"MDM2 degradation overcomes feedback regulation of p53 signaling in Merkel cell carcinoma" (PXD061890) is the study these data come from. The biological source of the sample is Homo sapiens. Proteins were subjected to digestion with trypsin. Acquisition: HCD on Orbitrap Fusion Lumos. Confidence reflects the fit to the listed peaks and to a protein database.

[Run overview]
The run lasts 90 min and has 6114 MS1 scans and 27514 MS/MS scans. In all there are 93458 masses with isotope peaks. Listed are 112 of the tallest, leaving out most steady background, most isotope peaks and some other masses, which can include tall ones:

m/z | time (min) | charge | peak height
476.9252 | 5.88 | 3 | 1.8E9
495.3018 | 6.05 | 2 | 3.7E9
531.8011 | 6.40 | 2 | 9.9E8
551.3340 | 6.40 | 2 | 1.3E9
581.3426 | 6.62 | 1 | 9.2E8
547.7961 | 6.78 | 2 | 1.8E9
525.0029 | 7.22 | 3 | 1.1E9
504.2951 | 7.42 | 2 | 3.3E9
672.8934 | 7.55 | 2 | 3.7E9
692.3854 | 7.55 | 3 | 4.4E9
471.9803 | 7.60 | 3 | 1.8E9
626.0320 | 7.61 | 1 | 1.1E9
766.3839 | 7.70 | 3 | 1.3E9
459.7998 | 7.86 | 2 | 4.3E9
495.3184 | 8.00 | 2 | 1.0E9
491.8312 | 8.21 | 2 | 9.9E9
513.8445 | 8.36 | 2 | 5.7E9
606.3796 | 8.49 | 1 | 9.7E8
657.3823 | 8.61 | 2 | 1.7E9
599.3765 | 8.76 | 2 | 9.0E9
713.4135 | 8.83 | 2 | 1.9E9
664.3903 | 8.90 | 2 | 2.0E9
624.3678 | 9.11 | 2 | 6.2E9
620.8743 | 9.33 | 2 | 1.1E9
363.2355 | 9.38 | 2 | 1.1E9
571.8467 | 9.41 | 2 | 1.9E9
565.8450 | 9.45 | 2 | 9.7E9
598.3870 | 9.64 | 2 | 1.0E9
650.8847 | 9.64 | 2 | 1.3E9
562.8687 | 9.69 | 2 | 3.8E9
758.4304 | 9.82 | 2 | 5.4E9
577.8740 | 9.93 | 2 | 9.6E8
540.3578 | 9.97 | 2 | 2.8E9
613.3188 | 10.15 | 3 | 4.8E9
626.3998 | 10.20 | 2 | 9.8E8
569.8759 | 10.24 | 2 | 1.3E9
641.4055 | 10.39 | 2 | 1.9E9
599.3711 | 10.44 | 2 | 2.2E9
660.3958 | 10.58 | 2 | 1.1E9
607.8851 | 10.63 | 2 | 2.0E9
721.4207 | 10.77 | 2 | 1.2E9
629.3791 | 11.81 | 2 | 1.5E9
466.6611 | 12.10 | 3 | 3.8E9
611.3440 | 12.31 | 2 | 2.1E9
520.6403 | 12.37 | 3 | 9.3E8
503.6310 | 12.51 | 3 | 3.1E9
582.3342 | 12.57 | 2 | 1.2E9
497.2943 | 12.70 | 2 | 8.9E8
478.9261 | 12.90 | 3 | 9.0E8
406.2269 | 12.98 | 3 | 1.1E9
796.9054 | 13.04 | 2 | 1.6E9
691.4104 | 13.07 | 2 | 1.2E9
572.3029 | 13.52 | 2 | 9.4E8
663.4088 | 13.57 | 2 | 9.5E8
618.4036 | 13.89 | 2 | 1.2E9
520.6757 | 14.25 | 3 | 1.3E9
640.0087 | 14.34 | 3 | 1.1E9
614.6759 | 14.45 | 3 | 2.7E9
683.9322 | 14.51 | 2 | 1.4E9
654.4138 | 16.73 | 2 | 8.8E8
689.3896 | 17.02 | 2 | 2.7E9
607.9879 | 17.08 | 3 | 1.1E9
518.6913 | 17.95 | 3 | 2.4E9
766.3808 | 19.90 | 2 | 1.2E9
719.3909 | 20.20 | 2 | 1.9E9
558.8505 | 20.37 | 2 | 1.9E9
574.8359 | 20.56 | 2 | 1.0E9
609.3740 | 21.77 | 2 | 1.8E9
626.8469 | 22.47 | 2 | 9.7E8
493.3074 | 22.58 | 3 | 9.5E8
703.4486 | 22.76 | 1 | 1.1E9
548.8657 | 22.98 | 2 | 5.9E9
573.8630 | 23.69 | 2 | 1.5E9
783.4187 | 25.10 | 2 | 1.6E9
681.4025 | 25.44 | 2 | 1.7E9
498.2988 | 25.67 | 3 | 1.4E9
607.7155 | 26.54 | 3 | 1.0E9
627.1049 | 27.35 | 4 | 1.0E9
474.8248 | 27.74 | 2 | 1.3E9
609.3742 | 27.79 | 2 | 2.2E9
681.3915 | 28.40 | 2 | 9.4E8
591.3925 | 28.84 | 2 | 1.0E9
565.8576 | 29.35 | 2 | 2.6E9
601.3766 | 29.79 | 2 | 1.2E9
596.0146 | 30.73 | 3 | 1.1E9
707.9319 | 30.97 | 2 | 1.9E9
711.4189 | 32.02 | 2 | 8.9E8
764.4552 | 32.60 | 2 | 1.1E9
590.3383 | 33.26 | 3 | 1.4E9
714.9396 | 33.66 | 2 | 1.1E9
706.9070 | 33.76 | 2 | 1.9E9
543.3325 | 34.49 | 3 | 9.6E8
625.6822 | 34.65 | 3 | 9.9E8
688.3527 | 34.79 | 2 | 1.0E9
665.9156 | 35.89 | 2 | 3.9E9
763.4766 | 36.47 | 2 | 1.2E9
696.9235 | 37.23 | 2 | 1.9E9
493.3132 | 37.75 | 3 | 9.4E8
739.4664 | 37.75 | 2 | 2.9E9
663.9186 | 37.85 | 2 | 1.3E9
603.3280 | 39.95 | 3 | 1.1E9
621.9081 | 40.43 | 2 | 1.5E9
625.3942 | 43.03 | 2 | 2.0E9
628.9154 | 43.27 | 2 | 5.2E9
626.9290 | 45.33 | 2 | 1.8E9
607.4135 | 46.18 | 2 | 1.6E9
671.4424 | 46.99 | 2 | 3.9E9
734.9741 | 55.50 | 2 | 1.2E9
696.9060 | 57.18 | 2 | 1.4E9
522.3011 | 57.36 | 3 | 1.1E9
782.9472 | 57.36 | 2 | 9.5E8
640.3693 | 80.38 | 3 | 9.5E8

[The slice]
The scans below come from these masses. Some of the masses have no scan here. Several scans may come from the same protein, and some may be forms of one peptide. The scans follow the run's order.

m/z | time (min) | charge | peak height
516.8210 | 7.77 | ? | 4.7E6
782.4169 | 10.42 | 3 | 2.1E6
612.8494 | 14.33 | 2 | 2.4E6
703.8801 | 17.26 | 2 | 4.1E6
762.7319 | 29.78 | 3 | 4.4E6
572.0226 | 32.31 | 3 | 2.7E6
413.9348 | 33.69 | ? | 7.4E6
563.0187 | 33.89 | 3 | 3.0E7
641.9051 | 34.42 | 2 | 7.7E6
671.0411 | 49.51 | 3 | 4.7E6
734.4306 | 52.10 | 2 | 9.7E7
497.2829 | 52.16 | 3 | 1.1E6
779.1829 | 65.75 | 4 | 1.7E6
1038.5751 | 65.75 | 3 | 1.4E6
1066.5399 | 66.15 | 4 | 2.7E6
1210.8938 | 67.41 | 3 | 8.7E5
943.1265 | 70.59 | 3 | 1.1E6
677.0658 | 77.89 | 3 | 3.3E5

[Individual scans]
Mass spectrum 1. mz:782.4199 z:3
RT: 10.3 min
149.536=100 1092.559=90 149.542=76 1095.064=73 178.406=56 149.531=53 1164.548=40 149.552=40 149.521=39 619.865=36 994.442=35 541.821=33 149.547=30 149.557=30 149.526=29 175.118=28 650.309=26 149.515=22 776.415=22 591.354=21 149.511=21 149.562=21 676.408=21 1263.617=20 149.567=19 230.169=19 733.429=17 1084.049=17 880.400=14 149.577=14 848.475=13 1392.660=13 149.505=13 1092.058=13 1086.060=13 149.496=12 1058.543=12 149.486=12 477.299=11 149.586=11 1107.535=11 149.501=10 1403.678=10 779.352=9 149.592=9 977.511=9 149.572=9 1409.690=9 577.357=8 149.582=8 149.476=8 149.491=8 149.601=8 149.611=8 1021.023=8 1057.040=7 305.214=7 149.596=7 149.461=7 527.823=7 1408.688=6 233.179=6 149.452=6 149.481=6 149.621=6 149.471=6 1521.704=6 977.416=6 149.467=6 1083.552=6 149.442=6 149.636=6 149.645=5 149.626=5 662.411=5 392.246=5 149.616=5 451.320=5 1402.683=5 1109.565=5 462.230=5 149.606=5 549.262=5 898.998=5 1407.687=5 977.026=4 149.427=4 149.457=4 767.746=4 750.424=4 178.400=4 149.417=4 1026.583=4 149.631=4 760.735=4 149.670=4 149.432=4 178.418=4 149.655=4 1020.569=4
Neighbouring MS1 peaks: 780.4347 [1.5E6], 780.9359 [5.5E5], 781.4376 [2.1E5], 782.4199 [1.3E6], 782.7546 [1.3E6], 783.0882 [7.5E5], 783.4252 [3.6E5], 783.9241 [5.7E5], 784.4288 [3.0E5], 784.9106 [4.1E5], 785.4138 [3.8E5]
Peptide matches:
#1 [TMTpro]-SK[TMTpro]EEVGINTETSSAER: very strong
Protein: Bifunctional 3'-5' exonuclease/ATP-dependent helicase WRN (WRN, Q14191)
Peak assignments:
| m/z | ion |
|---|---|
| 175.118 | y(1) |
| 305.214 | whole tag |
| 392.246 | b(1) |
| 462.230 | y(4) |
| 477.299 | b(3)++ |
| 541.821 | b(4)++ |
| 549.262 | y(5) |
| 591.354 | b(5)++ |
| 619.865 | b(6)++ |
| 650.309 | y(6) |
| 676.408 | b(7)++ |
| 733.429 | b(8)++ |
| 776.415 | precursor-H2O+++ |
| 779.352 | y(7) |
| 848.475 | b(10)++ |
| 880.400 | y(8) |
| 898.998 | b(11)++ |
| 977.026 | b(13)-H2O++ |
| 977.416 | y(9)-NH3 |
| 977.511 | y(15)++ |
| 994.442 | y(9) |
| 1086.060 | b(15)++ |
| 1107.535 | y(10) |
| 1164.548 | y(11) |
| 1263.617 | y(12) |
| 1392.660 | y(13) |
| 1521.704 | y(14) |

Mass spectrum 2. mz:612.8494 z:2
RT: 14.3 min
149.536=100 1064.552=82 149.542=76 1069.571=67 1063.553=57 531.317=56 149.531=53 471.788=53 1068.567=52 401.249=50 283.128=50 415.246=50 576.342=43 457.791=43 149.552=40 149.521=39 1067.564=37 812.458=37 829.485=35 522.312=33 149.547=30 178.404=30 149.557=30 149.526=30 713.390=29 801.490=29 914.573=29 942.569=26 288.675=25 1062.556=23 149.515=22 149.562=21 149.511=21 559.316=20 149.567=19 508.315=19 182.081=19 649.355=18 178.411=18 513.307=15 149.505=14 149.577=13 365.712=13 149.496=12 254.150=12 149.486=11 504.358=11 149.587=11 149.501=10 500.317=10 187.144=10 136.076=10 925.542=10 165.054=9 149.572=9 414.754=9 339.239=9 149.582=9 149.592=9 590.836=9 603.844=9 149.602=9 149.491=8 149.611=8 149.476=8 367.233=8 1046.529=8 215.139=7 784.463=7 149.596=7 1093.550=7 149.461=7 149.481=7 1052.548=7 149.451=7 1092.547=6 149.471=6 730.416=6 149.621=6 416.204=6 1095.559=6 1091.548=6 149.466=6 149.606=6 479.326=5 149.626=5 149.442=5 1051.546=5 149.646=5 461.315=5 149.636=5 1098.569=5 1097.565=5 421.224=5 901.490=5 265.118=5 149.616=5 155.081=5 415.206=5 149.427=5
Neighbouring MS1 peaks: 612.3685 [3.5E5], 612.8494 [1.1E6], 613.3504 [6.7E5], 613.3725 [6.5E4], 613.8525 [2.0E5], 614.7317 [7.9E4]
Peptide matches:
#1 [TMTpro]-RDPGVITY: very strong
Protein: Valine--tRNA ligase (VARS1, P26640)
Peak assignments:
| m/z | ion |
|---|---|
| 136.076 | Imm-Y |
| 182.081 | y(1) |
| 254.150 | int PGV |
| 265.118 | y(2)-H2O |
| 283.128 | y(2) |
| 365.712 | b(4)++ |
| 367.233 | int PGVI |
| 415.246 | b(5)++ |
| 461.315 | b(1) |
| 471.788 | b(6)++ |
| 513.307 | b(7)-H2O++ |
| 522.312 | b(7)++ |
| 559.316 | b(2)-NH3 |
| 576.342 | b(2) |
| 603.844 | precursor-H2O++ |
| 649.355 | y(6) |
| 713.390 | b(4)-NH3 |
| 730.416 | b(4) |
| 801.490 | a(5) |
| 812.458 | b(5)-NH3 |
| 829.485 | b(5) |
| 914.573 | a(6) |
| 925.542 | b(6)-NH3 |
| 942.569 | b(6) |

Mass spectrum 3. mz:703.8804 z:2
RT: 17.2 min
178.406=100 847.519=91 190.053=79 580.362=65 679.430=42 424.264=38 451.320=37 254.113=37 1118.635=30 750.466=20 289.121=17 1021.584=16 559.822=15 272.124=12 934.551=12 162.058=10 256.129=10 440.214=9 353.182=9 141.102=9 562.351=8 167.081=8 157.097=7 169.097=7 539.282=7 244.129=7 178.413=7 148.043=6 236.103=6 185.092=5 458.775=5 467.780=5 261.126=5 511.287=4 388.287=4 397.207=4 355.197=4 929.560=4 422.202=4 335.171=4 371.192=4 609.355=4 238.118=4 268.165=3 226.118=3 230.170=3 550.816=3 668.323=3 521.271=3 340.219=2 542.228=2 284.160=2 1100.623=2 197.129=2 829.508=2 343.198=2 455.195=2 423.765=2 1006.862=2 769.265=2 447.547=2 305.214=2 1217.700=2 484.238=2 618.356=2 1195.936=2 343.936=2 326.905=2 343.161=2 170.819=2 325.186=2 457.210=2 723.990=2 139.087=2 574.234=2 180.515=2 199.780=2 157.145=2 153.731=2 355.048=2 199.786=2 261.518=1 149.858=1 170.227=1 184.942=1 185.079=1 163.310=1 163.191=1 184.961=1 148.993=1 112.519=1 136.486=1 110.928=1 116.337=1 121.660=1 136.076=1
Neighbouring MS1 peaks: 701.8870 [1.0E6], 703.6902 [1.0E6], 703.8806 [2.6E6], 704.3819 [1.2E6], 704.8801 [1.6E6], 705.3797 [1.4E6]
Peptide matches:
#1 [Acetyl]-M[Oxidation]VPSSPAVEK[TMTpro]: very strong
Protein: Reduced folate transporter (SLC19A1, P41440)
Peak assignments:
| m/z | ion |
|---|---|
| 141.102 | int PA-CO |
| 157.097 | int PS-CO |
| 162.058 | a(1) |
| 167.081 | int PS-H2O |
| 169.097 | int PA |
| 185.092 | int PS |
| 190.053 | b(1) |
| 197.129 | int VP |
| 238.118 | int SPA-H2O |
| 254.113 | int PSS-H2O |
| 256.129 | int SPA |
| 261.126 | a(2) |
| 268.165 | int PAV |
| 272.124 | int PSS |
| 284.160 | int VPS |
| 289.121 | b(2) |
| 305.214 | whole tag |
| 343.161 | int SSPA |
| 355.197 | int SPAV |
| 371.192 | int VPSS |
| 397.207 | int PAVE |
| 424.264 | y(5)++ |
| 440.214 | int PSSPA |
| 451.320 | y(1) |
| 455.195 | b(4)-H2O |
| 458.775 | y(6)-H2O++ |
| 467.780 | y(6)++ |
| 539.282 | int PSSPAV |
| 542.228 | b(5)-H2O |
| 550.816 | y(8)-H2O++ |
| 559.822 | y(8)++ |
| 562.351 | y(2)-H2O |
| 580.362 | y(2) |
| 609.355 | y(9)++ |
| 679.430 | y(3) |
| 750.466 | y(4) |
| 829.508 | y(5)-H2O |
| 847.519 | y(5) |
| 934.551 | y(6) |
| 1021.584 | y(7) |
| 1100.623 | y(8)-H2O |
| 1118.635 | y(8) |
| 1217.700 | y(9) |

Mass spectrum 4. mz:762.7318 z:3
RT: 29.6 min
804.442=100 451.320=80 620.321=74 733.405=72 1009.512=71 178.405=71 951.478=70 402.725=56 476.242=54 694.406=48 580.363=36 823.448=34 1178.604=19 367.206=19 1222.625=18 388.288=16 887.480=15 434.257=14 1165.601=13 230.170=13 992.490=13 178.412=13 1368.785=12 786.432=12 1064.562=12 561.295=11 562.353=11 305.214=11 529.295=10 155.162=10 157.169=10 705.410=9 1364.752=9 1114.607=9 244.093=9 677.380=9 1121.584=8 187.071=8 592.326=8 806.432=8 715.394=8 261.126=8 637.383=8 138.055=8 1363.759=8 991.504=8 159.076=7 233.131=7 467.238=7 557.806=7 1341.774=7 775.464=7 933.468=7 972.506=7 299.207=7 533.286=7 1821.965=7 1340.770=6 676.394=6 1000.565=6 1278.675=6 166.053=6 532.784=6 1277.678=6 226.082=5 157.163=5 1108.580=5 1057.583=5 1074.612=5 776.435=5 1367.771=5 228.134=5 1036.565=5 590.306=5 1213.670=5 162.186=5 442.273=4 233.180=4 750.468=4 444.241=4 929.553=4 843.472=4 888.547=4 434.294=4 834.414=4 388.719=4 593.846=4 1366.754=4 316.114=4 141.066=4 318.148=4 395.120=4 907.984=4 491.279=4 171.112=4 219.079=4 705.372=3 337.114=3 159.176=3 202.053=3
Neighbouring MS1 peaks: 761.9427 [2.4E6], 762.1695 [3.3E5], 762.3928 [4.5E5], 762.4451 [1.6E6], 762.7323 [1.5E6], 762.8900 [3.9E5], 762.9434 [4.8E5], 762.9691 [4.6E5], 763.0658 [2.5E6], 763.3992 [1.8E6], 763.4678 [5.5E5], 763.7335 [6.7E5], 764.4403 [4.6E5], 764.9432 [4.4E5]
Peptide matches:
#1 [TMTpro]-EGEIAM[Oxidation]LGGVGEENEK[TMTpro]: very strong
Protein: Cytokine receptor-like factor 3 (CRLF3, Q8IUI8)
Peak assignments:
| m/z | ion |
|---|---|
| 159.076 | int GE-CO |
| 171.112 | int LG |
| 187.071 | int GE |
| 219.079 | int AM[Oxidation] |
| 226.082 | int EN-H2O |
| 228.134 | int LGG |
| 233.131 | int M[Oxidation]L-CO |
| 244.093 | int EN |
| 261.126 | int M[Oxidation]L |
| 305.214 | whole tag |
| 316.114 | int GEE |
| 318.148 | int M[Oxidation]LG |
| 434.257 | b(1) |
| 434.294 | y(1)-NH3 |
| 451.320 | y(1) |
| 491.279 | b(2) |
| 562.353 | y(2)-H2O |
| 580.363 | y(2) |
| 592.326 | a(3) |
| 620.321 | b(3) |
| 676.394 | y(3)-H2O |
| 677.380 | y(3)-NH3 |
| 694.406 | y(3) |
| 705.410 | a(4) |
| 715.394 | b(4)-H2O |
| 733.405 | b(4) |
| 786.432 | b(5)-H2O |
| 804.442 | b(5) |
| 823.448 | y(4) |
| 887.480 | b(6)-CH4SO |
| 933.468 | b(6)-H2O |
| 951.478 | b(6) |
| 991.504 | y(6)-H2O |
| 992.490 | y(6)-NH3 |
| 1000.565 | b(7)-CH4SO |
| 1009.512 | y(6) |
| 1036.565 | a(7) |
| 1057.583 | b(8)-CH4SO |
| 1064.562 | b(7) |
| 1108.580 | y(7) |
| 1114.607 | b(9)-CH4SO |
| 1121.584 | b(8) |
| 1165.601 | y(8) |
| 1178.604 | b(9) |
| 1213.670 | b(10)-CH4SO |
| 1222.625 | y(9) |
| 1277.678 | b(10) |
| 1278.675 | b(10) iso1 |

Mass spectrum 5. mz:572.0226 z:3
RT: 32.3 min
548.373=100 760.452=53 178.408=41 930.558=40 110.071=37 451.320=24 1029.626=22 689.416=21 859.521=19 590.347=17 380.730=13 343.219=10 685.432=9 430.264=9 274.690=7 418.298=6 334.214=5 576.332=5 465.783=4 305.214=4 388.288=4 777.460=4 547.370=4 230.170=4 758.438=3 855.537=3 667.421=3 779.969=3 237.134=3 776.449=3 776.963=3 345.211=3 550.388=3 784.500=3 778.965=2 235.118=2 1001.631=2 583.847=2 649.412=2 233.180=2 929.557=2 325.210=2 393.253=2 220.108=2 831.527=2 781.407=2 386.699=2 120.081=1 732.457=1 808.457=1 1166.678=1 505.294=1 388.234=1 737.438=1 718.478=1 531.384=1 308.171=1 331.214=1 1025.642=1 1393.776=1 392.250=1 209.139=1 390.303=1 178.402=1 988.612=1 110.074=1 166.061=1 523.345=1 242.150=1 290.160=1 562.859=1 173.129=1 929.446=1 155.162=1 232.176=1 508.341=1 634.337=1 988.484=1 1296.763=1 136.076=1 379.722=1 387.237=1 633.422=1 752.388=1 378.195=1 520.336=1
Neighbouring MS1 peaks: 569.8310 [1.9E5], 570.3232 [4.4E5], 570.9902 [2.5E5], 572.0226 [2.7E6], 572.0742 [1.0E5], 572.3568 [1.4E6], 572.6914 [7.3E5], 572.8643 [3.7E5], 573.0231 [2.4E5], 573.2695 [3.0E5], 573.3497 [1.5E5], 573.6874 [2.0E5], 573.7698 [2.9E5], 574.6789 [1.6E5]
Peptide matches:
#1 [TMTpro]-LGDVAVAVHPK[TMTpro]: very strong
Protein: Valine--tRNA ligase (VARS1, P26640)
Peak assignments:
| m/z | ion |
|---|---|
| 110.071 | Imm-H |
| 209.139 | int VH-CO |
| 235.118 | int HP |
| 237.134 | int VH |
| 242.150 | int AVA |
| 274.690 | y(2)++ |
| 305.214 | whole tag |
| 308.171 | int AVH |
| 343.219 | y(3)++ |
| 390.303 | a(1) |
| 418.298 | b(1) |
| 451.320 | y(1) |
| 548.373 | y(2) |
| 562.859 | y(8)++ |
| 583.847 | b(9)++ |
| 590.347 | b(3) |
| 667.421 | y(3)-H2O |
| 685.432 | y(3) |
| 689.416 | b(4) |
| 732.457 | a(5) |
| 760.452 | b(5) |
| 784.500 | y(4) |
| 831.527 | a(6) |
| 855.537 | y(5) |
| 859.521 | b(6) |
| 930.558 | b(7) |
| 1001.631 | a(8) |
| 1025.642 | y(7) |
| 1029.626 | b(8) |
| 1166.678 | b(9) |
| 1296.763 | y(10) |

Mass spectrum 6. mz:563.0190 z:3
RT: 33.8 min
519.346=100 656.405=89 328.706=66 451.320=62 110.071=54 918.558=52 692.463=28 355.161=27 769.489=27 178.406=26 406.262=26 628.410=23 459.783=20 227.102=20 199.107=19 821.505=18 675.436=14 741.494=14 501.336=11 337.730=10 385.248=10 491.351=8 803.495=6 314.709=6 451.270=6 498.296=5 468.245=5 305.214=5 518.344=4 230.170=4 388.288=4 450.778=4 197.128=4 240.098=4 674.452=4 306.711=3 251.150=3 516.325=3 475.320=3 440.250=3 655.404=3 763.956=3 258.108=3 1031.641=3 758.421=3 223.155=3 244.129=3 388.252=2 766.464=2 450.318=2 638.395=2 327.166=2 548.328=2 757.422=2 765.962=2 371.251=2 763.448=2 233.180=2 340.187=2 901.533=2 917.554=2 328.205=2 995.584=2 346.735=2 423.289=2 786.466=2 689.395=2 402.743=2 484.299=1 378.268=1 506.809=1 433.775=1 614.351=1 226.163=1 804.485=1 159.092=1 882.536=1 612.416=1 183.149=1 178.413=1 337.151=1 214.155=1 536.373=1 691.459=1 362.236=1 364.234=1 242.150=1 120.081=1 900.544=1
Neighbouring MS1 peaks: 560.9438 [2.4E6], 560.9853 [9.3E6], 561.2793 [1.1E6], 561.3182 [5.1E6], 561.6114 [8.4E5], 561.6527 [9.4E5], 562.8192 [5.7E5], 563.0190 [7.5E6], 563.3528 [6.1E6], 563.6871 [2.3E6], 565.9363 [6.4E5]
Peptide matches:
#1 [TMTpro]-TIHLPEQLK[TMTpro]: very strong
Protein: Testis-expressed protein 10 (TEX10, Q9NXF1)
Peak assignments:
| m/z | ion |
|---|---|
| 110.071 | Imm-H |
| 199.107 | int PE-CO |
| 214.155 | int QL-CO |
| 223.155 | int IH-CO |
| 226.163 | y(1)++ |
| 227.102 | int PE |
| 240.098 | int EQ-H2O |
| 242.150 | int QL |
| 251.150 | int IH |
| 258.108 | int EQ |
| 305.214 | whole tag |
| 328.706 | b(3)++ |
| 337.151 | int PEQ-H2O |
| 340.187 | int LPE |
| 346.735 | y(3)++ |
| 355.161 | int PEQ |
| 364.234 | int IHL |
| 378.268 | a(1) |
| 385.248 | b(4)++ |
| 402.743 | y(4)-NH3++ |
| 406.262 | b(1) |
| 433.775 | b(5)++ |
| 450.778 | y(5)-H2O++ |
| 451.270 | y(5)-NH3++ |
| 451.320 | y(1) |
| 459.783 | y(5)++ |
| 468.245 | int LPEQ |
| 491.351 | a(2) |
| 498.296 | b(6)++ |
| 501.336 | b(2)-H2O |
| 516.325 | y(6)++ |
| 519.346 | b(2) |
| 628.410 | a(3) |
| 638.395 | b(3)-H2O |
| 656.405 | b(3) |
| 674.452 | y(3)-H2O |
| 675.436 | y(3)-NH3 |
| 692.463 | y(3) |
| 741.494 | a(4) |
| 769.489 | b(4) |
| 803.495 | y(4)-H2O |
| 804.485 | y(4)-NH3 |
| 821.505 | y(4) |
| 900.544 | y(5)-H2O |
| 901.533 | y(5)-NH3 |
| 918.558 | y(5) |
| 995.584 | b(6) |
| 1031.641 | y(6) |

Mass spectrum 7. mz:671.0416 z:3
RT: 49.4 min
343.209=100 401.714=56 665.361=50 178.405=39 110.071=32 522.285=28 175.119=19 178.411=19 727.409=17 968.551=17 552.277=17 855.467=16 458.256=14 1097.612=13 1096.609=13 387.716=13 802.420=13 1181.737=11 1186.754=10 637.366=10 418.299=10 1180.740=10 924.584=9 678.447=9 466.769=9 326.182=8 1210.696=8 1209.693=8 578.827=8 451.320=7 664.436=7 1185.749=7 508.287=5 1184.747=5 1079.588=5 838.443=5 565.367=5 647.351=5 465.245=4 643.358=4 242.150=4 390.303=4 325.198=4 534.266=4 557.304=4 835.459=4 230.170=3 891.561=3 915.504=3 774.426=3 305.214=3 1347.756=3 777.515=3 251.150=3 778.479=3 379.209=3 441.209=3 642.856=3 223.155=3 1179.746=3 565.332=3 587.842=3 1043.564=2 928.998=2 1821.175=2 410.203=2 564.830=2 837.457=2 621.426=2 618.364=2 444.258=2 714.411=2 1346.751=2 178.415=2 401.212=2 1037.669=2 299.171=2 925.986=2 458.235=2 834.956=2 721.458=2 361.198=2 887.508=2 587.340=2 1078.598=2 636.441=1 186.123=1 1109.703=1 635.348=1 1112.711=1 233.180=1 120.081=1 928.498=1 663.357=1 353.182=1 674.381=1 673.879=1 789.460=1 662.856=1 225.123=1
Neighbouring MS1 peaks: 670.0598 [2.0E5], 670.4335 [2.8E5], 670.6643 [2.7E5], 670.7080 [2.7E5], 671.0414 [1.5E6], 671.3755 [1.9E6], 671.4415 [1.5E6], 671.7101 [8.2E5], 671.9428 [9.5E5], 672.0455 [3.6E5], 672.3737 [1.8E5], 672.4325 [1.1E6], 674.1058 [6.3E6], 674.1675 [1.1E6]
Peptide matches:
#1 [TMTpro]-C[Carbamidomethyl]SIHLQLQGLVDPAR: very strong
Protein: Valine--tRNA ligase (VARS1, P26640)
Peak assignments:
| m/z | ion |
|---|---|
| 110.071 | Imm-H |
| 175.119 | y(1) |
| 223.155 | int IH-CO |
| 242.150 | int LQ |
| 251.150 | int IH |
| 299.171 | int LQG |
| 305.214 | whole tag |
| 325.198 | y(3)-H2O |
| 326.182 | y(3)-NH3 |
| 343.209 | y(3) |
| 379.209 | int HLQ |
| 401.714 | b(4)++ |
| 441.209 | y(4)-NH3 |
| 458.235 | y(4) |
| 458.256 | b(5)++ |
| 465.245 | b(1) |
| 522.285 | b(6)++ |
| 534.266 | b(2)-H2O |
| 552.277 | b(2) |
| 557.304 | y(5) |
| 578.827 | b(7)++ |
| 637.366 | a(3) |
| 642.856 | b(8)++ |
| 643.358 | b(8)++ iso1 |
| 647.351 | b(3)-H2O |
| 662.856 | b(9)-NH3++ |
| 663.357 | b(9)-NH3++ iso1 |
| 665.361 | b(3) |
| 673.879 | y(12)++ |
| 674.381 | y(12)++ iso1 |
| 727.409 | y(7) |
| 774.426 | a(4) |
| 802.420 | b(4) |
| 834.956 | b(12)++ |
| 835.459 | b(12)++ iso1 |
| 837.457 | y(8)-H2O |
| 838.443 | y(8)-NH3 |
| 855.467 | y(8) |
| 887.508 | a(5) |
| 915.504 | b(5) |
| 968.551 | y(9) |
| 1043.564 | b(6) |
| 1078.598 | y(10)-H2O |
| 1079.588 | y(10)-NH3 |
| 1096.609 | y(10) |
| 1097.612 | y(10) iso1 |
| 1209.693 | y(11) |
| 1210.696 | y(11) iso1 |
| 1346.751 | y(12) |
| 1347.756 | y(12) iso1 |

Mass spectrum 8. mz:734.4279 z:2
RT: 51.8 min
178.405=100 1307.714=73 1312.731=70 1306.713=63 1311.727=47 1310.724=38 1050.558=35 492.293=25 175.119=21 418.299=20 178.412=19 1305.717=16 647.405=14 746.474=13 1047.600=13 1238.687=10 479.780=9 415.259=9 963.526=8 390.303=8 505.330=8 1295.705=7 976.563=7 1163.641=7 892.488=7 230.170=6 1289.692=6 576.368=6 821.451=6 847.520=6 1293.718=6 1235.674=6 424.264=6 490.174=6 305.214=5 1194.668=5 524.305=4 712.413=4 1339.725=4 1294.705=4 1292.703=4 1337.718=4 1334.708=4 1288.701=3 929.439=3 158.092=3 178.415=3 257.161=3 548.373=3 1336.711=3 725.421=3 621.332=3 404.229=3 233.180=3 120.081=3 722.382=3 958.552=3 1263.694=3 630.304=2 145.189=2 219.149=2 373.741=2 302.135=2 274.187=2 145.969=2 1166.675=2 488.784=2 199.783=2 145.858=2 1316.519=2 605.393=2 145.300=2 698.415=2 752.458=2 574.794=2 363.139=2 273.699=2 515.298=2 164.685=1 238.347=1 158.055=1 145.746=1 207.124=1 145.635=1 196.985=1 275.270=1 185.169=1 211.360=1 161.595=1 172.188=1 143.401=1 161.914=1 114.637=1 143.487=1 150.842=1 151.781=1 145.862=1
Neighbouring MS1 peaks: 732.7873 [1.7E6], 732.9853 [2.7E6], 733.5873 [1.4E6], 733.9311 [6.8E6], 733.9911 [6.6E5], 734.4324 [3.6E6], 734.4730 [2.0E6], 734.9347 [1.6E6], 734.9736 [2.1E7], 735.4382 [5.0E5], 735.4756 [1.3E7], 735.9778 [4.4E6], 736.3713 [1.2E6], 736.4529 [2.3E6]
Peptide matches:
#1 [TMTpro]-LSAAVTEAFVR: very strong
Protein: Valine--tRNA ligase (VARS1, P26640)
Peak assignments:
| m/z | ion |
|---|---|
| 120.081 | Imm-F |
| 158.092 | y(1)-NH3 |
| 175.119 | y(1) |
| 257.161 | y(2)-NH3 |
| 274.187 | y(2) |
| 302.135 | int TEA |
| 305.214 | whole tag |
| 390.303 | a(1) |
| 404.229 | y(3)-NH3 |
| 418.299 | b(1) |
| 492.293 | y(4) |
| 505.330 | b(2) |
| 548.373 | a(3) |
| 576.368 | b(3) |
| 621.332 | y(5) |
| 647.405 | b(4) |
| 722.382 | y(6) |
| 725.421 | precursor-H2O++ |
| 746.474 | b(5) |
| 821.451 | y(7) |
| 847.520 | b(6) |
| 892.488 | y(8) |
| 958.552 | b(7)-H2O |
| 963.526 | y(9) |
| 976.563 | b(7) |
| 1047.600 | b(8) |
| 1050.558 | y(10) |
| 1166.675 | a(9) |
| 1194.668 | b(9) |

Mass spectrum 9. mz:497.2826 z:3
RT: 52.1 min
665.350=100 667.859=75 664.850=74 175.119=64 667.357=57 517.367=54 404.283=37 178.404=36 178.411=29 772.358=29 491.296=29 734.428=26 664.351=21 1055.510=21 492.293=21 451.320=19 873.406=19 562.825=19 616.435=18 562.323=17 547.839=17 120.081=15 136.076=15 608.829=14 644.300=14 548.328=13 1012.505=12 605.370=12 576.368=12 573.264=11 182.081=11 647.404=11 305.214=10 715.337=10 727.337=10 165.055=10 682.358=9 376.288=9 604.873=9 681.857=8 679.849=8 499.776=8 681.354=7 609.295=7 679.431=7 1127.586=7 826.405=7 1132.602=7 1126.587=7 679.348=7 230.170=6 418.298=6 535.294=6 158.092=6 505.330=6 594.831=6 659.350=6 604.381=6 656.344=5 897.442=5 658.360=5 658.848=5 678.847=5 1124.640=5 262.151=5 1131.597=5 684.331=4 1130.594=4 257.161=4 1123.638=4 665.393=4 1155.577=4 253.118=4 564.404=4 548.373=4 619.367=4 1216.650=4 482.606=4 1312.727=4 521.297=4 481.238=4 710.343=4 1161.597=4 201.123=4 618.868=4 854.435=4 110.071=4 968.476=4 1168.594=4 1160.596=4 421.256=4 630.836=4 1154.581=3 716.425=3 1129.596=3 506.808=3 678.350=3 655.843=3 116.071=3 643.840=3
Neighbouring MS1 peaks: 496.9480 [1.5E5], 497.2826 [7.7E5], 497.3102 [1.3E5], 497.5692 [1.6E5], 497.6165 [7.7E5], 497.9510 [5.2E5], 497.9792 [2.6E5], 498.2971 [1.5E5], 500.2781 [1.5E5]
Compared with scan 8, this peptide measures about 21.98 Da heavier. The peaks in common include scan 8's b(1), b(2), b(3), b(4), y(1) and y(4). Shifted by that mass: that scan's b(9) to 1216.650.
Peptide matches:
#1 [TMTpro]-LSAAVTEAFVR with a sodium ion in place of a proton (+21.982 Da); the site is not settled: strong
Protein: Valine--tRNA ligase (VARS1, P26640)
Peak assignments:
| m/z | ion |
|---|---|
| 120.081 | Imm-F |
| 158.092 | y(1)-NH3 |
| 175.119 | y(1) |
| 257.161 | y(2)-NH3 |
| 305.214 | whole tag |
| 418.298 | b(1) |
| 421.256 | y(3) |
| 492.293 | y(4) |
| 505.330 | b(2) |
| 548.373 | a(3) |
| 576.368 | b(3) |
| 647.404 | b(4) |
| 727.337 | y(6)-NH3 |
| 826.405 | y(7)-NH3 |
| 897.442 | y(8)-NH3 |
| 968.476 | y(9)-NH3 |
| 1055.510 | y(10)-NH3 |
| 1216.650 | b(9) |

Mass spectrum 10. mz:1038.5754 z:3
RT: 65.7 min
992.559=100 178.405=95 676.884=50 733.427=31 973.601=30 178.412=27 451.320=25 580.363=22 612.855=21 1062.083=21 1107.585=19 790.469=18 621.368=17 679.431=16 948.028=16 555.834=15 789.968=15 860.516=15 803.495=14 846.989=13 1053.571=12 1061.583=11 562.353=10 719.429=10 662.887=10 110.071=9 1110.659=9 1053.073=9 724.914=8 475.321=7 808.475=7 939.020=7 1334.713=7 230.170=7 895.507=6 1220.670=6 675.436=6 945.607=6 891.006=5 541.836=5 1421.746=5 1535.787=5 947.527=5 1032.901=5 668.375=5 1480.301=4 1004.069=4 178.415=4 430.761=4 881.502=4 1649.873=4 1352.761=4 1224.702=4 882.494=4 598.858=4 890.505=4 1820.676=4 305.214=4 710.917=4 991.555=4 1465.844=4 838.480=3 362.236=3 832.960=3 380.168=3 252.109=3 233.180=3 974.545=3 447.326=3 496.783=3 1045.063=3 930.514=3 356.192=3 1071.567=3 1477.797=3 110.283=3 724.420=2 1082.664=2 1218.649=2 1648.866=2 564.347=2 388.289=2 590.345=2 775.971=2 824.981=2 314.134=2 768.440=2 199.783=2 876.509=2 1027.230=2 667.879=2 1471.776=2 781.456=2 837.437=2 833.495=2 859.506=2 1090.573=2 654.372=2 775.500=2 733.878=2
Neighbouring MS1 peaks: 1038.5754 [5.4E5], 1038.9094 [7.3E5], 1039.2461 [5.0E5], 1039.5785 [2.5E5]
Peptide matches:
#1 [TMTpro]-GISLQGLHNQLLNSNLDPSEVEK[TMTpro]: very strong
Protein: Valine--tRNA ligase (VARS1, P26640)
Peak assignments:
| m/z | ion |
|---|---|
| 110.071 | Imm-H |
| 252.109 | int HN |
| 305.214 | whole tag |
| 314.134 | int PSE |
| 356.192 | int NQL |
| 362.236 | b(1) |
| 380.168 | int HNQ |
| 447.326 | a(2) |
| 451.320 | y(1) |
| 475.321 | b(2) |
| 496.783 | y(6)++ |
| 555.834 | b(8)++ |
| 562.353 | b(3) |
| 580.363 | y(2) |
| 612.855 | b(9)++ |
| 667.879 | b(10)-H2O++ |
| 668.375 | b(10)-NH3++ |
| 675.436 | b(4) |
| 676.884 | b(10)++ |
| 679.431 | y(3) |
| 724.420 | b(11)-H2O++ |
| 724.914 | b(11)-NH3++ |
| 733.427 | b(11)++ |
| 775.500 | a(5) |
| 781.456 | b(12)-NH3++ |
| 789.968 | b(12)++ |
| 790.469 | y(4)-H2O |
| 803.495 | b(5) |
| 808.475 | y(4) |
| 838.480 | b(13)-NH3++ |
| 846.989 | b(13)++ |
| 860.516 | b(6) |
| 881.502 | b(14)-H2O++ |
| 890.505 | b(14)++ |
| 891.006 | b(14)++ iso1 |
| 895.507 | y(5) |
| 939.020 | b(15)-NH3++ |
| 945.607 | a(7) |
| 947.527 | b(15)++ |
| 973.601 | b(7) |
| 974.545 | y(6)-H2O |
| 992.559 | y(6) |
| 1004.069 | b(16)++ |
| 1032.901 | precursor-NH3+++ |
| 1053.073 | b(17)-NH3++ |
| 1053.571 | b(17)-NH3++ iso1 |
| 1061.583 | b(17)++ |
| 1062.083 | b(17)++ iso1 |
| 1082.664 | a(8) |
| 1107.585 | y(7) |
| 1110.659 | b(8) |
| 1220.670 | y(8) |
| 1224.702 | b(9) |
| 1334.713 | y(9) |
| 1352.761 | b(10) |
| 1421.746 | y(10) |
| 1465.844 | b(11) |
| 1535.787 | y(11) |
| 1648.866 | y(12) |
| 1649.873 | y(12) iso1 |

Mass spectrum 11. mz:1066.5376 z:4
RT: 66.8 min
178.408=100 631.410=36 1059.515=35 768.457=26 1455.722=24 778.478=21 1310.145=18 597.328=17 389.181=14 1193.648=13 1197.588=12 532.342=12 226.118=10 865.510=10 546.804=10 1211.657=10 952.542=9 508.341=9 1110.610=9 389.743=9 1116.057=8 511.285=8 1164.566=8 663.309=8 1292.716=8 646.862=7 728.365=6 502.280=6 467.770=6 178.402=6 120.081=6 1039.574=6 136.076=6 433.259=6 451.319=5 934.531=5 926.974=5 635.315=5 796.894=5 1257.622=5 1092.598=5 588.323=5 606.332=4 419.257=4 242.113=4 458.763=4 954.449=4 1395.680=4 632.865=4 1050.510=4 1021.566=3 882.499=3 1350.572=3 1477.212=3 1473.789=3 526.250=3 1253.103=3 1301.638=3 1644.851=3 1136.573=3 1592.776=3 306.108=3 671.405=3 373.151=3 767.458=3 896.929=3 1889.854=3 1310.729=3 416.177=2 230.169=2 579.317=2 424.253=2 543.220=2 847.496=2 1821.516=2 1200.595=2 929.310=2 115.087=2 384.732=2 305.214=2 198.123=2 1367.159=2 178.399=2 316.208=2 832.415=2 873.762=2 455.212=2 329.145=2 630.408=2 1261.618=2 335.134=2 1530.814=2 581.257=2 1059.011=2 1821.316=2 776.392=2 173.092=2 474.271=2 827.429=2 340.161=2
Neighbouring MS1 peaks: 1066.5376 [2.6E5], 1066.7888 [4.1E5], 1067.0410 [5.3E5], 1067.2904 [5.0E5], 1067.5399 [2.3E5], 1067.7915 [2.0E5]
Peptide matches:
#1 [TMTpro]-NLVFSSSATVYGNPQYLPLDEAHPTGGC[Carbamidomethyl]TNPYGK[TMTpro]: very strong
Protein: UDP-glucose 4-epimerase (GALE, Q14376)
Peak assignments:
| m/z | ion |
|---|---|
| 120.081 | Imm-F |
| 136.076 | Imm-Y |
| 173.092 | int AT |
| 198.123 | int PQ-CO |
| 226.118 | int PQ |
| 305.214 | whole tag |
| 335.134 | int YGN |
| 340.161 | int NPQ |
| 384.732 | y(4)++ |
| 389.181 | int PQY |
| 419.257 | b(1) |
| 451.319 | y(1) |
| 455.212 | int PLDE |
| 508.341 | y(2) |
| 526.250 | int PLDEA |
| 532.342 | b(2) |
| 631.410 | b(3) |
| 663.309 | int PLDEAH |
| 671.405 | y(3) |
| 728.365 | y(11)++ |
| 768.457 | y(4) |
| 778.478 | b(4) |
| 796.894 | y(12)++ |
| 832.415 | y(13)++ |
| 847.496 | b(5)-H2O |
| 865.510 | b(5) |
| 873.762 | y(21)+++ |
| 882.499 | y(5) |
| 896.929 | y(14)++ |
| 934.531 | b(6)-H2O |
| 952.542 | b(6) |
| 954.449 | y(15)++ |
| 1021.566 | b(7)-H2O |
| 1039.574 | b(7) |
| 1050.510 | y(17)-H2O++ |
| 1059.515 | y(17)++ |
| 1092.598 | b(8)-H2O |
| 1110.610 | b(8) |
| 1116.057 | y(18)++ |
| 1193.648 | b(9)-H2O |
| 1197.588 | y(19)++ |
| 1200.595 | y(8) |
| 1211.657 | b(9) |
| 1253.103 | y(20)-NH3++ |
| 1257.622 | y(9) |
| 1261.618 | y(20)++ |
| 1292.716 | b(10)-H2O |
| 1301.638 | y(21)-NH3++ |
| 1310.145 | y(21)++ |
| 1310.729 | b(10) |
| 1367.159 | y(22)++ |
| 1395.680 | y(23)++ |
| 1455.722 | y(11) |
| 1473.789 | b(11) |
| 1477.212 | y(24)++ |
| 1530.814 | b(12) |
| 1592.776 | y(12) |
| 1644.851 | b(13) |

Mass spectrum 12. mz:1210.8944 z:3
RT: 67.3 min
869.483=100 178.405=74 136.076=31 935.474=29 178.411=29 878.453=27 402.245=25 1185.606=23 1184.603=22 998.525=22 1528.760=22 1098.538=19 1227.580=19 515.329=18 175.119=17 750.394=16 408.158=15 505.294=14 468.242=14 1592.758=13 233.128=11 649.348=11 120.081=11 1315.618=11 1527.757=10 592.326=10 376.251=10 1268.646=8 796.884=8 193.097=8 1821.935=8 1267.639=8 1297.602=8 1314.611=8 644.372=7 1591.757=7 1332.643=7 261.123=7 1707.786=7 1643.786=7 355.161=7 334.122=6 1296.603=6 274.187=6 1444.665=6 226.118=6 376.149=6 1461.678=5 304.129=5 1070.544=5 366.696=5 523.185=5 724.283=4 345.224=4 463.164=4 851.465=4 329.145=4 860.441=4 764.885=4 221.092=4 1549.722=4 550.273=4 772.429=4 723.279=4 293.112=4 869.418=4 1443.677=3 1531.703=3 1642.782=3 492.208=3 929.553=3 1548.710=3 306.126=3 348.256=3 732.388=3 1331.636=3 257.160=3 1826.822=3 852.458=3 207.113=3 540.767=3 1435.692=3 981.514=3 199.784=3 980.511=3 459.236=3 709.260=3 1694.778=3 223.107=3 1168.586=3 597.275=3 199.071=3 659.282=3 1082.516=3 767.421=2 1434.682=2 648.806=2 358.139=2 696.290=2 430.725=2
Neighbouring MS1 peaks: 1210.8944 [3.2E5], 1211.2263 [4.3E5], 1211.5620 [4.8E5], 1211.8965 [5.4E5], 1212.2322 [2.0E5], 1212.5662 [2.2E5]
Peptide matches:
#1 [TMTpro]-AESGTQGYESFSYGGVDPYM[Oxidation]WEPQELGAVR: very strong
Protein: Rabenosyn-5 (RBSN, Q9H1K0)
Peak assignments:
| m/z | ion |
|---|---|
| 120.081 | Imm-F |
| 136.076 | Imm-Y |
| 175.119 | y(1) |
| 193.097 | int GY-CO |
| 221.092 | int GY |
| 226.118 | int PQ |
| 233.128 | int PY-CO |
| 257.160 | y(2)-NH3 |
| 261.123 | int PY |
| 274.187 | y(2) |
| 293.112 | int YE |
| 306.126 | int M[Oxidation]W-CO |
| 329.145 | int GGVD |
| 334.122 | int M[Oxidation]W |
| 345.224 | y(3) |
| 348.256 | a(1) |
| 355.161 | int EPQ |
| 376.149 | int DPY |
| 376.251 | b(1) |
| 402.245 | y(4) |
| 408.158 | int PYM[Oxidation] |
| 463.164 | int M[Oxidation]WE |
| 468.242 | int PQEL |
| 505.294 | b(2) |
| 515.329 | y(5) |
| 523.185 | int DPYM[Oxidation] |
| 592.326 | b(3) |
| 644.372 | y(6) |
| 649.348 | b(4) |
| 723.279 | int PYM[Oxidation]WE |
| 732.388 | b(5)-H2O |
| 750.394 | b(5) |
| 772.429 | y(7) |
| 851.465 | y(8)-H2O |
| 852.458 | y(8)-NH3 |
| 860.441 | b(6)-H2O |
| 869.483 | y(8) |
| 878.453 | b(6) |
| 935.474 | b(7) |
| 980.511 | y(9)-H2O |
| 981.514 | y(9)-H2O iso1 |
| 998.525 | y(9) |
| 1070.544 | a(8) |
| 1098.538 | b(8) |
| 1184.603 | y(10) |
| 1185.606 | y(10) iso1 |
| 1227.580 | b(9) |
| 1267.639 | y(11)-CH4SO |
| 1268.646 | y(11)-CH4SO iso1 |
| 1296.603 | b(10)-H2O |
| 1297.602 | b(10)-H2O iso1 |
| 1314.611 | b(10) |
| 1315.618 | b(10) iso1 |
| 1331.636 | y(11) |
| 1443.677 | b(11)-H2O |
| 1444.665 | b(11)-NH3 |
| 1461.678 | b(11) |
| 1527.757 | y(13)-CH4SO |
| 1548.710 | b(12) |
| 1549.722 | b(12) iso1 |
| 1591.757 | y(13) |
| 1592.758 | y(13) iso1 |
| 1642.782 | y(14)-CH4SO |

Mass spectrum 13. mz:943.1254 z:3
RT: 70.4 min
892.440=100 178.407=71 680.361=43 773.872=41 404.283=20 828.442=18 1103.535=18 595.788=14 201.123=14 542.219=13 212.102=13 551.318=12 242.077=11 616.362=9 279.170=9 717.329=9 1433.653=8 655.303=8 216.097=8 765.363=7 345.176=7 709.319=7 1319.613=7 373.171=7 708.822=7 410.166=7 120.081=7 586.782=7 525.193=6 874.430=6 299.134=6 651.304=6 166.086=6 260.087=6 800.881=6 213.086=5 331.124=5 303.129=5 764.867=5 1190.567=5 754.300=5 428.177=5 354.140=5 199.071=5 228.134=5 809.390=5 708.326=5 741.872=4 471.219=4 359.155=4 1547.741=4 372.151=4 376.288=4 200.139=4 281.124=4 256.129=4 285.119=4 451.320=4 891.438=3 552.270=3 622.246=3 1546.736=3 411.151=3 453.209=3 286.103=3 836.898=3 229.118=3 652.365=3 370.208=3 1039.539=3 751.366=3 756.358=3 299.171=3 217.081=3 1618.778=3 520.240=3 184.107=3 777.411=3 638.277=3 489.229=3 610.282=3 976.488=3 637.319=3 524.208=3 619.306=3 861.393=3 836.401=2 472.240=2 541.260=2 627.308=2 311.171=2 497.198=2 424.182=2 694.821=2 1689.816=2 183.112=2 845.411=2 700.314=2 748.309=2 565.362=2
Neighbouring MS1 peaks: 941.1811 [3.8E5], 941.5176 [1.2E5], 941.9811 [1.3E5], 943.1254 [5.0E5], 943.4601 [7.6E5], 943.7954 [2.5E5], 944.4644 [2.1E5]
Peptide matches:
#1 [TMTpro]-VM[Oxidation]EPDPNSENIAAISQSSVGSDLF: very strong
Protein: WD repeat-containing protein 75 (WDR75, Q8IWA0)
Peak assignments:
| m/z | ion |
|---|---|
| 120.081 | Imm-F |
| 166.086 | y(1) |
| 242.077 | int GSD-H2O |
| 260.087 | int GSD |
| 279.170 | y(2) |
| 281.124 | int PNS-H2O |
| 285.119 | int SQS-H2O |
| 299.134 | int PNS |
| 299.171 | int NIA |
| 303.129 | int SQS |
| 331.124 | int NSE |
| 359.155 | int VGSD |
| 370.208 | int NIAA |
| 373.171 | int GSDL |
| 376.288 | a(1) |
| 404.283 | b(1) |
| 424.182 | int PDPN |
| 428.177 | int PNSE |
| 520.240 | y(5)-H2O |
| 542.219 | int PNSEN |
| 551.318 | b(2) |
| 616.362 | b(3)-CH4SO |
| 619.306 | y(6)-H2O |
| 637.319 | y(6) |
| 652.365 | a(3) |
| 655.303 | int PNSENI |
| 680.361 | b(3) |
| 777.411 | b(4) |
| 828.442 | b(5)-CH4SO |
| 874.430 | b(5)-H2O |
| 892.440 | b(5) |
| 1039.539 | b(7)-CH4SO |
| 1103.535 | b(7) |
| 1190.567 | b(8) |
| 1319.613 | b(9) |
| 1433.653 | b(10) |
| 1546.736 | b(11) |
| 1547.741 | b(11) iso1 |

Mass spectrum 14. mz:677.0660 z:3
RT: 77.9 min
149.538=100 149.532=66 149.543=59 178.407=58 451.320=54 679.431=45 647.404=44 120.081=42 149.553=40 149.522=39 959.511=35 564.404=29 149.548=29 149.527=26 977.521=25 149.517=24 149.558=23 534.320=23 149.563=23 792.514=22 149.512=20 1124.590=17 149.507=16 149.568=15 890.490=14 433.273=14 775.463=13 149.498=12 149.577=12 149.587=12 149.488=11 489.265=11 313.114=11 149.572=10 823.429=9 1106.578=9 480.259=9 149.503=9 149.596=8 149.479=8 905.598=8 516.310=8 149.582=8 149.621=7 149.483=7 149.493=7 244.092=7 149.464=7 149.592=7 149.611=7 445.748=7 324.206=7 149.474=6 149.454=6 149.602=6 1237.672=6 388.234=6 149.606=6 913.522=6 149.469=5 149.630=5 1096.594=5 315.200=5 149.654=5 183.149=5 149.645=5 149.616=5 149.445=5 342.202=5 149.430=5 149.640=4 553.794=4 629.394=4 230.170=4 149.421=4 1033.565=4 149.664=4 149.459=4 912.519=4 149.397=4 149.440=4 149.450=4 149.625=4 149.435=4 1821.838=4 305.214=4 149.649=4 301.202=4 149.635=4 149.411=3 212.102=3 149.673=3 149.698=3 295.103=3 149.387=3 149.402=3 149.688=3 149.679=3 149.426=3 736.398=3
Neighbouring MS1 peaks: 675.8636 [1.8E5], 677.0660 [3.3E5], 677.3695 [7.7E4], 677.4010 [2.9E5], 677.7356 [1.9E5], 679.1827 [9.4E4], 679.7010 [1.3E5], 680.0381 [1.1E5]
Peptide matches:
#1 [TMTpro]-QTLQDSFLLDLK[TMTpro]: very strong
Protein: Solute carrier family 12 member 8 (SLC12A8, A0AV02)
Peak assignments:
| m/z | ion |
|---|---|
| 120.081 | Imm-F |
| 305.214 | whole tag |
| 342.202 | int LLD |
| 433.273 | b(1) |
| 451.320 | y(1) |
| 516.310 | b(2)-H2O |
| 534.320 | b(2) |
| 564.404 | y(2) |
| 629.394 | b(3)-H2O |
| 647.404 | b(3) |
| 679.431 | y(3) |
| 775.463 | b(4) |
| 792.514 | y(4) |
| 890.490 | b(5) |
| 905.598 | y(5) |
| 959.511 | b(6)-H2O |
| 977.521 | b(6) |
| 1096.594 | a(7) |
| 1106.578 | b(7)-H2O |
| 1124.590 | b(7) |
| 1237.672 | b(8) |

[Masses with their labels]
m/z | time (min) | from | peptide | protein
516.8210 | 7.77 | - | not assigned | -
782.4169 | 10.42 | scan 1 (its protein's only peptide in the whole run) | [TMTpro]-SK[TMTpro]EEVGINTETSSAER | WRN (rests on one peptide)
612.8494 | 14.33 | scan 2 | [TMTpro]-RDPGVITY | VARS1
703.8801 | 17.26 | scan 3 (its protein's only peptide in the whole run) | [Acetyl]-M[Oxidation]VPSSPAVEK[TMTpro] | SLC19A1 (rests on one peptide)
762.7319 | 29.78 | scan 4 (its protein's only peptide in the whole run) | [TMTpro]-EGEIAM[Oxidation]LGGVGEENEK[TMTpro] | CRLF3 (rests on one peptide)
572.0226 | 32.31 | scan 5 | [TMTpro]-LGDVAVAVHPK[TMTpro] | VARS1
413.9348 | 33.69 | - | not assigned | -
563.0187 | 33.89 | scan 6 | [TMTpro]-TIHLPEQLK[TMTpro] | TEX10
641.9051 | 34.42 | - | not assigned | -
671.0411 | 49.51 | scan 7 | [TMTpro]-C[Carbamidomethyl]SIHLQLQGLVDPAR | VARS1
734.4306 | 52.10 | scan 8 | [TMTpro]-LSAAVTEAFVR | VARS1
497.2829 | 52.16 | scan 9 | [TMTpro]-LSAAVTEAFVR with a sodium ion in place of a proton (+21.982 Da); the site is not settled | VARS1
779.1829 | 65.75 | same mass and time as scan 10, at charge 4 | [TMTpro]-GISLQGLHNQLLNSNLDPSEVEK[TMTpro] | VARS1
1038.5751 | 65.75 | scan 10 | [TMTpro]-GISLQGLHNQLLNSNLDPSEVEK[TMTpro] | VARS1
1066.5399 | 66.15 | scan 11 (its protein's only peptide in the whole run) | [TMTpro]-NLVFSSSATVYGNPQYLPLDEAHPTGGC[Carbamidomethyl]TNPYGK[TMTpro] | GALE (rests on one peptide)
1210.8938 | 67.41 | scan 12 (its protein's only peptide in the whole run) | [TMTpro]-AESGTQGYESFSYGGVDPYM[Oxidation]WEPQELGAVR | RBSN (rests on one peptide)
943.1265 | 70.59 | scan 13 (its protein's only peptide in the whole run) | [TMTpro]-VM[Oxidation]EPDPNSENIAAISQSSVGSDLF | WDR75 (rests on one peptide)
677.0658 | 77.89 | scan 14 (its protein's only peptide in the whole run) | [TMTpro]-QTLQDSFLLDLK[TMTpro] | SLC12A8 (rests on one peptide)

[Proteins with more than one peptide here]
- Scans 2, 5, 7, 8, 9 and 10: 5 peptides of Valine--tRNA ligase (VARS1, P26640). These scans cover residues 273-280, 451-461, 542-552, 879-901 and 1185-1199 of its 1264 residues.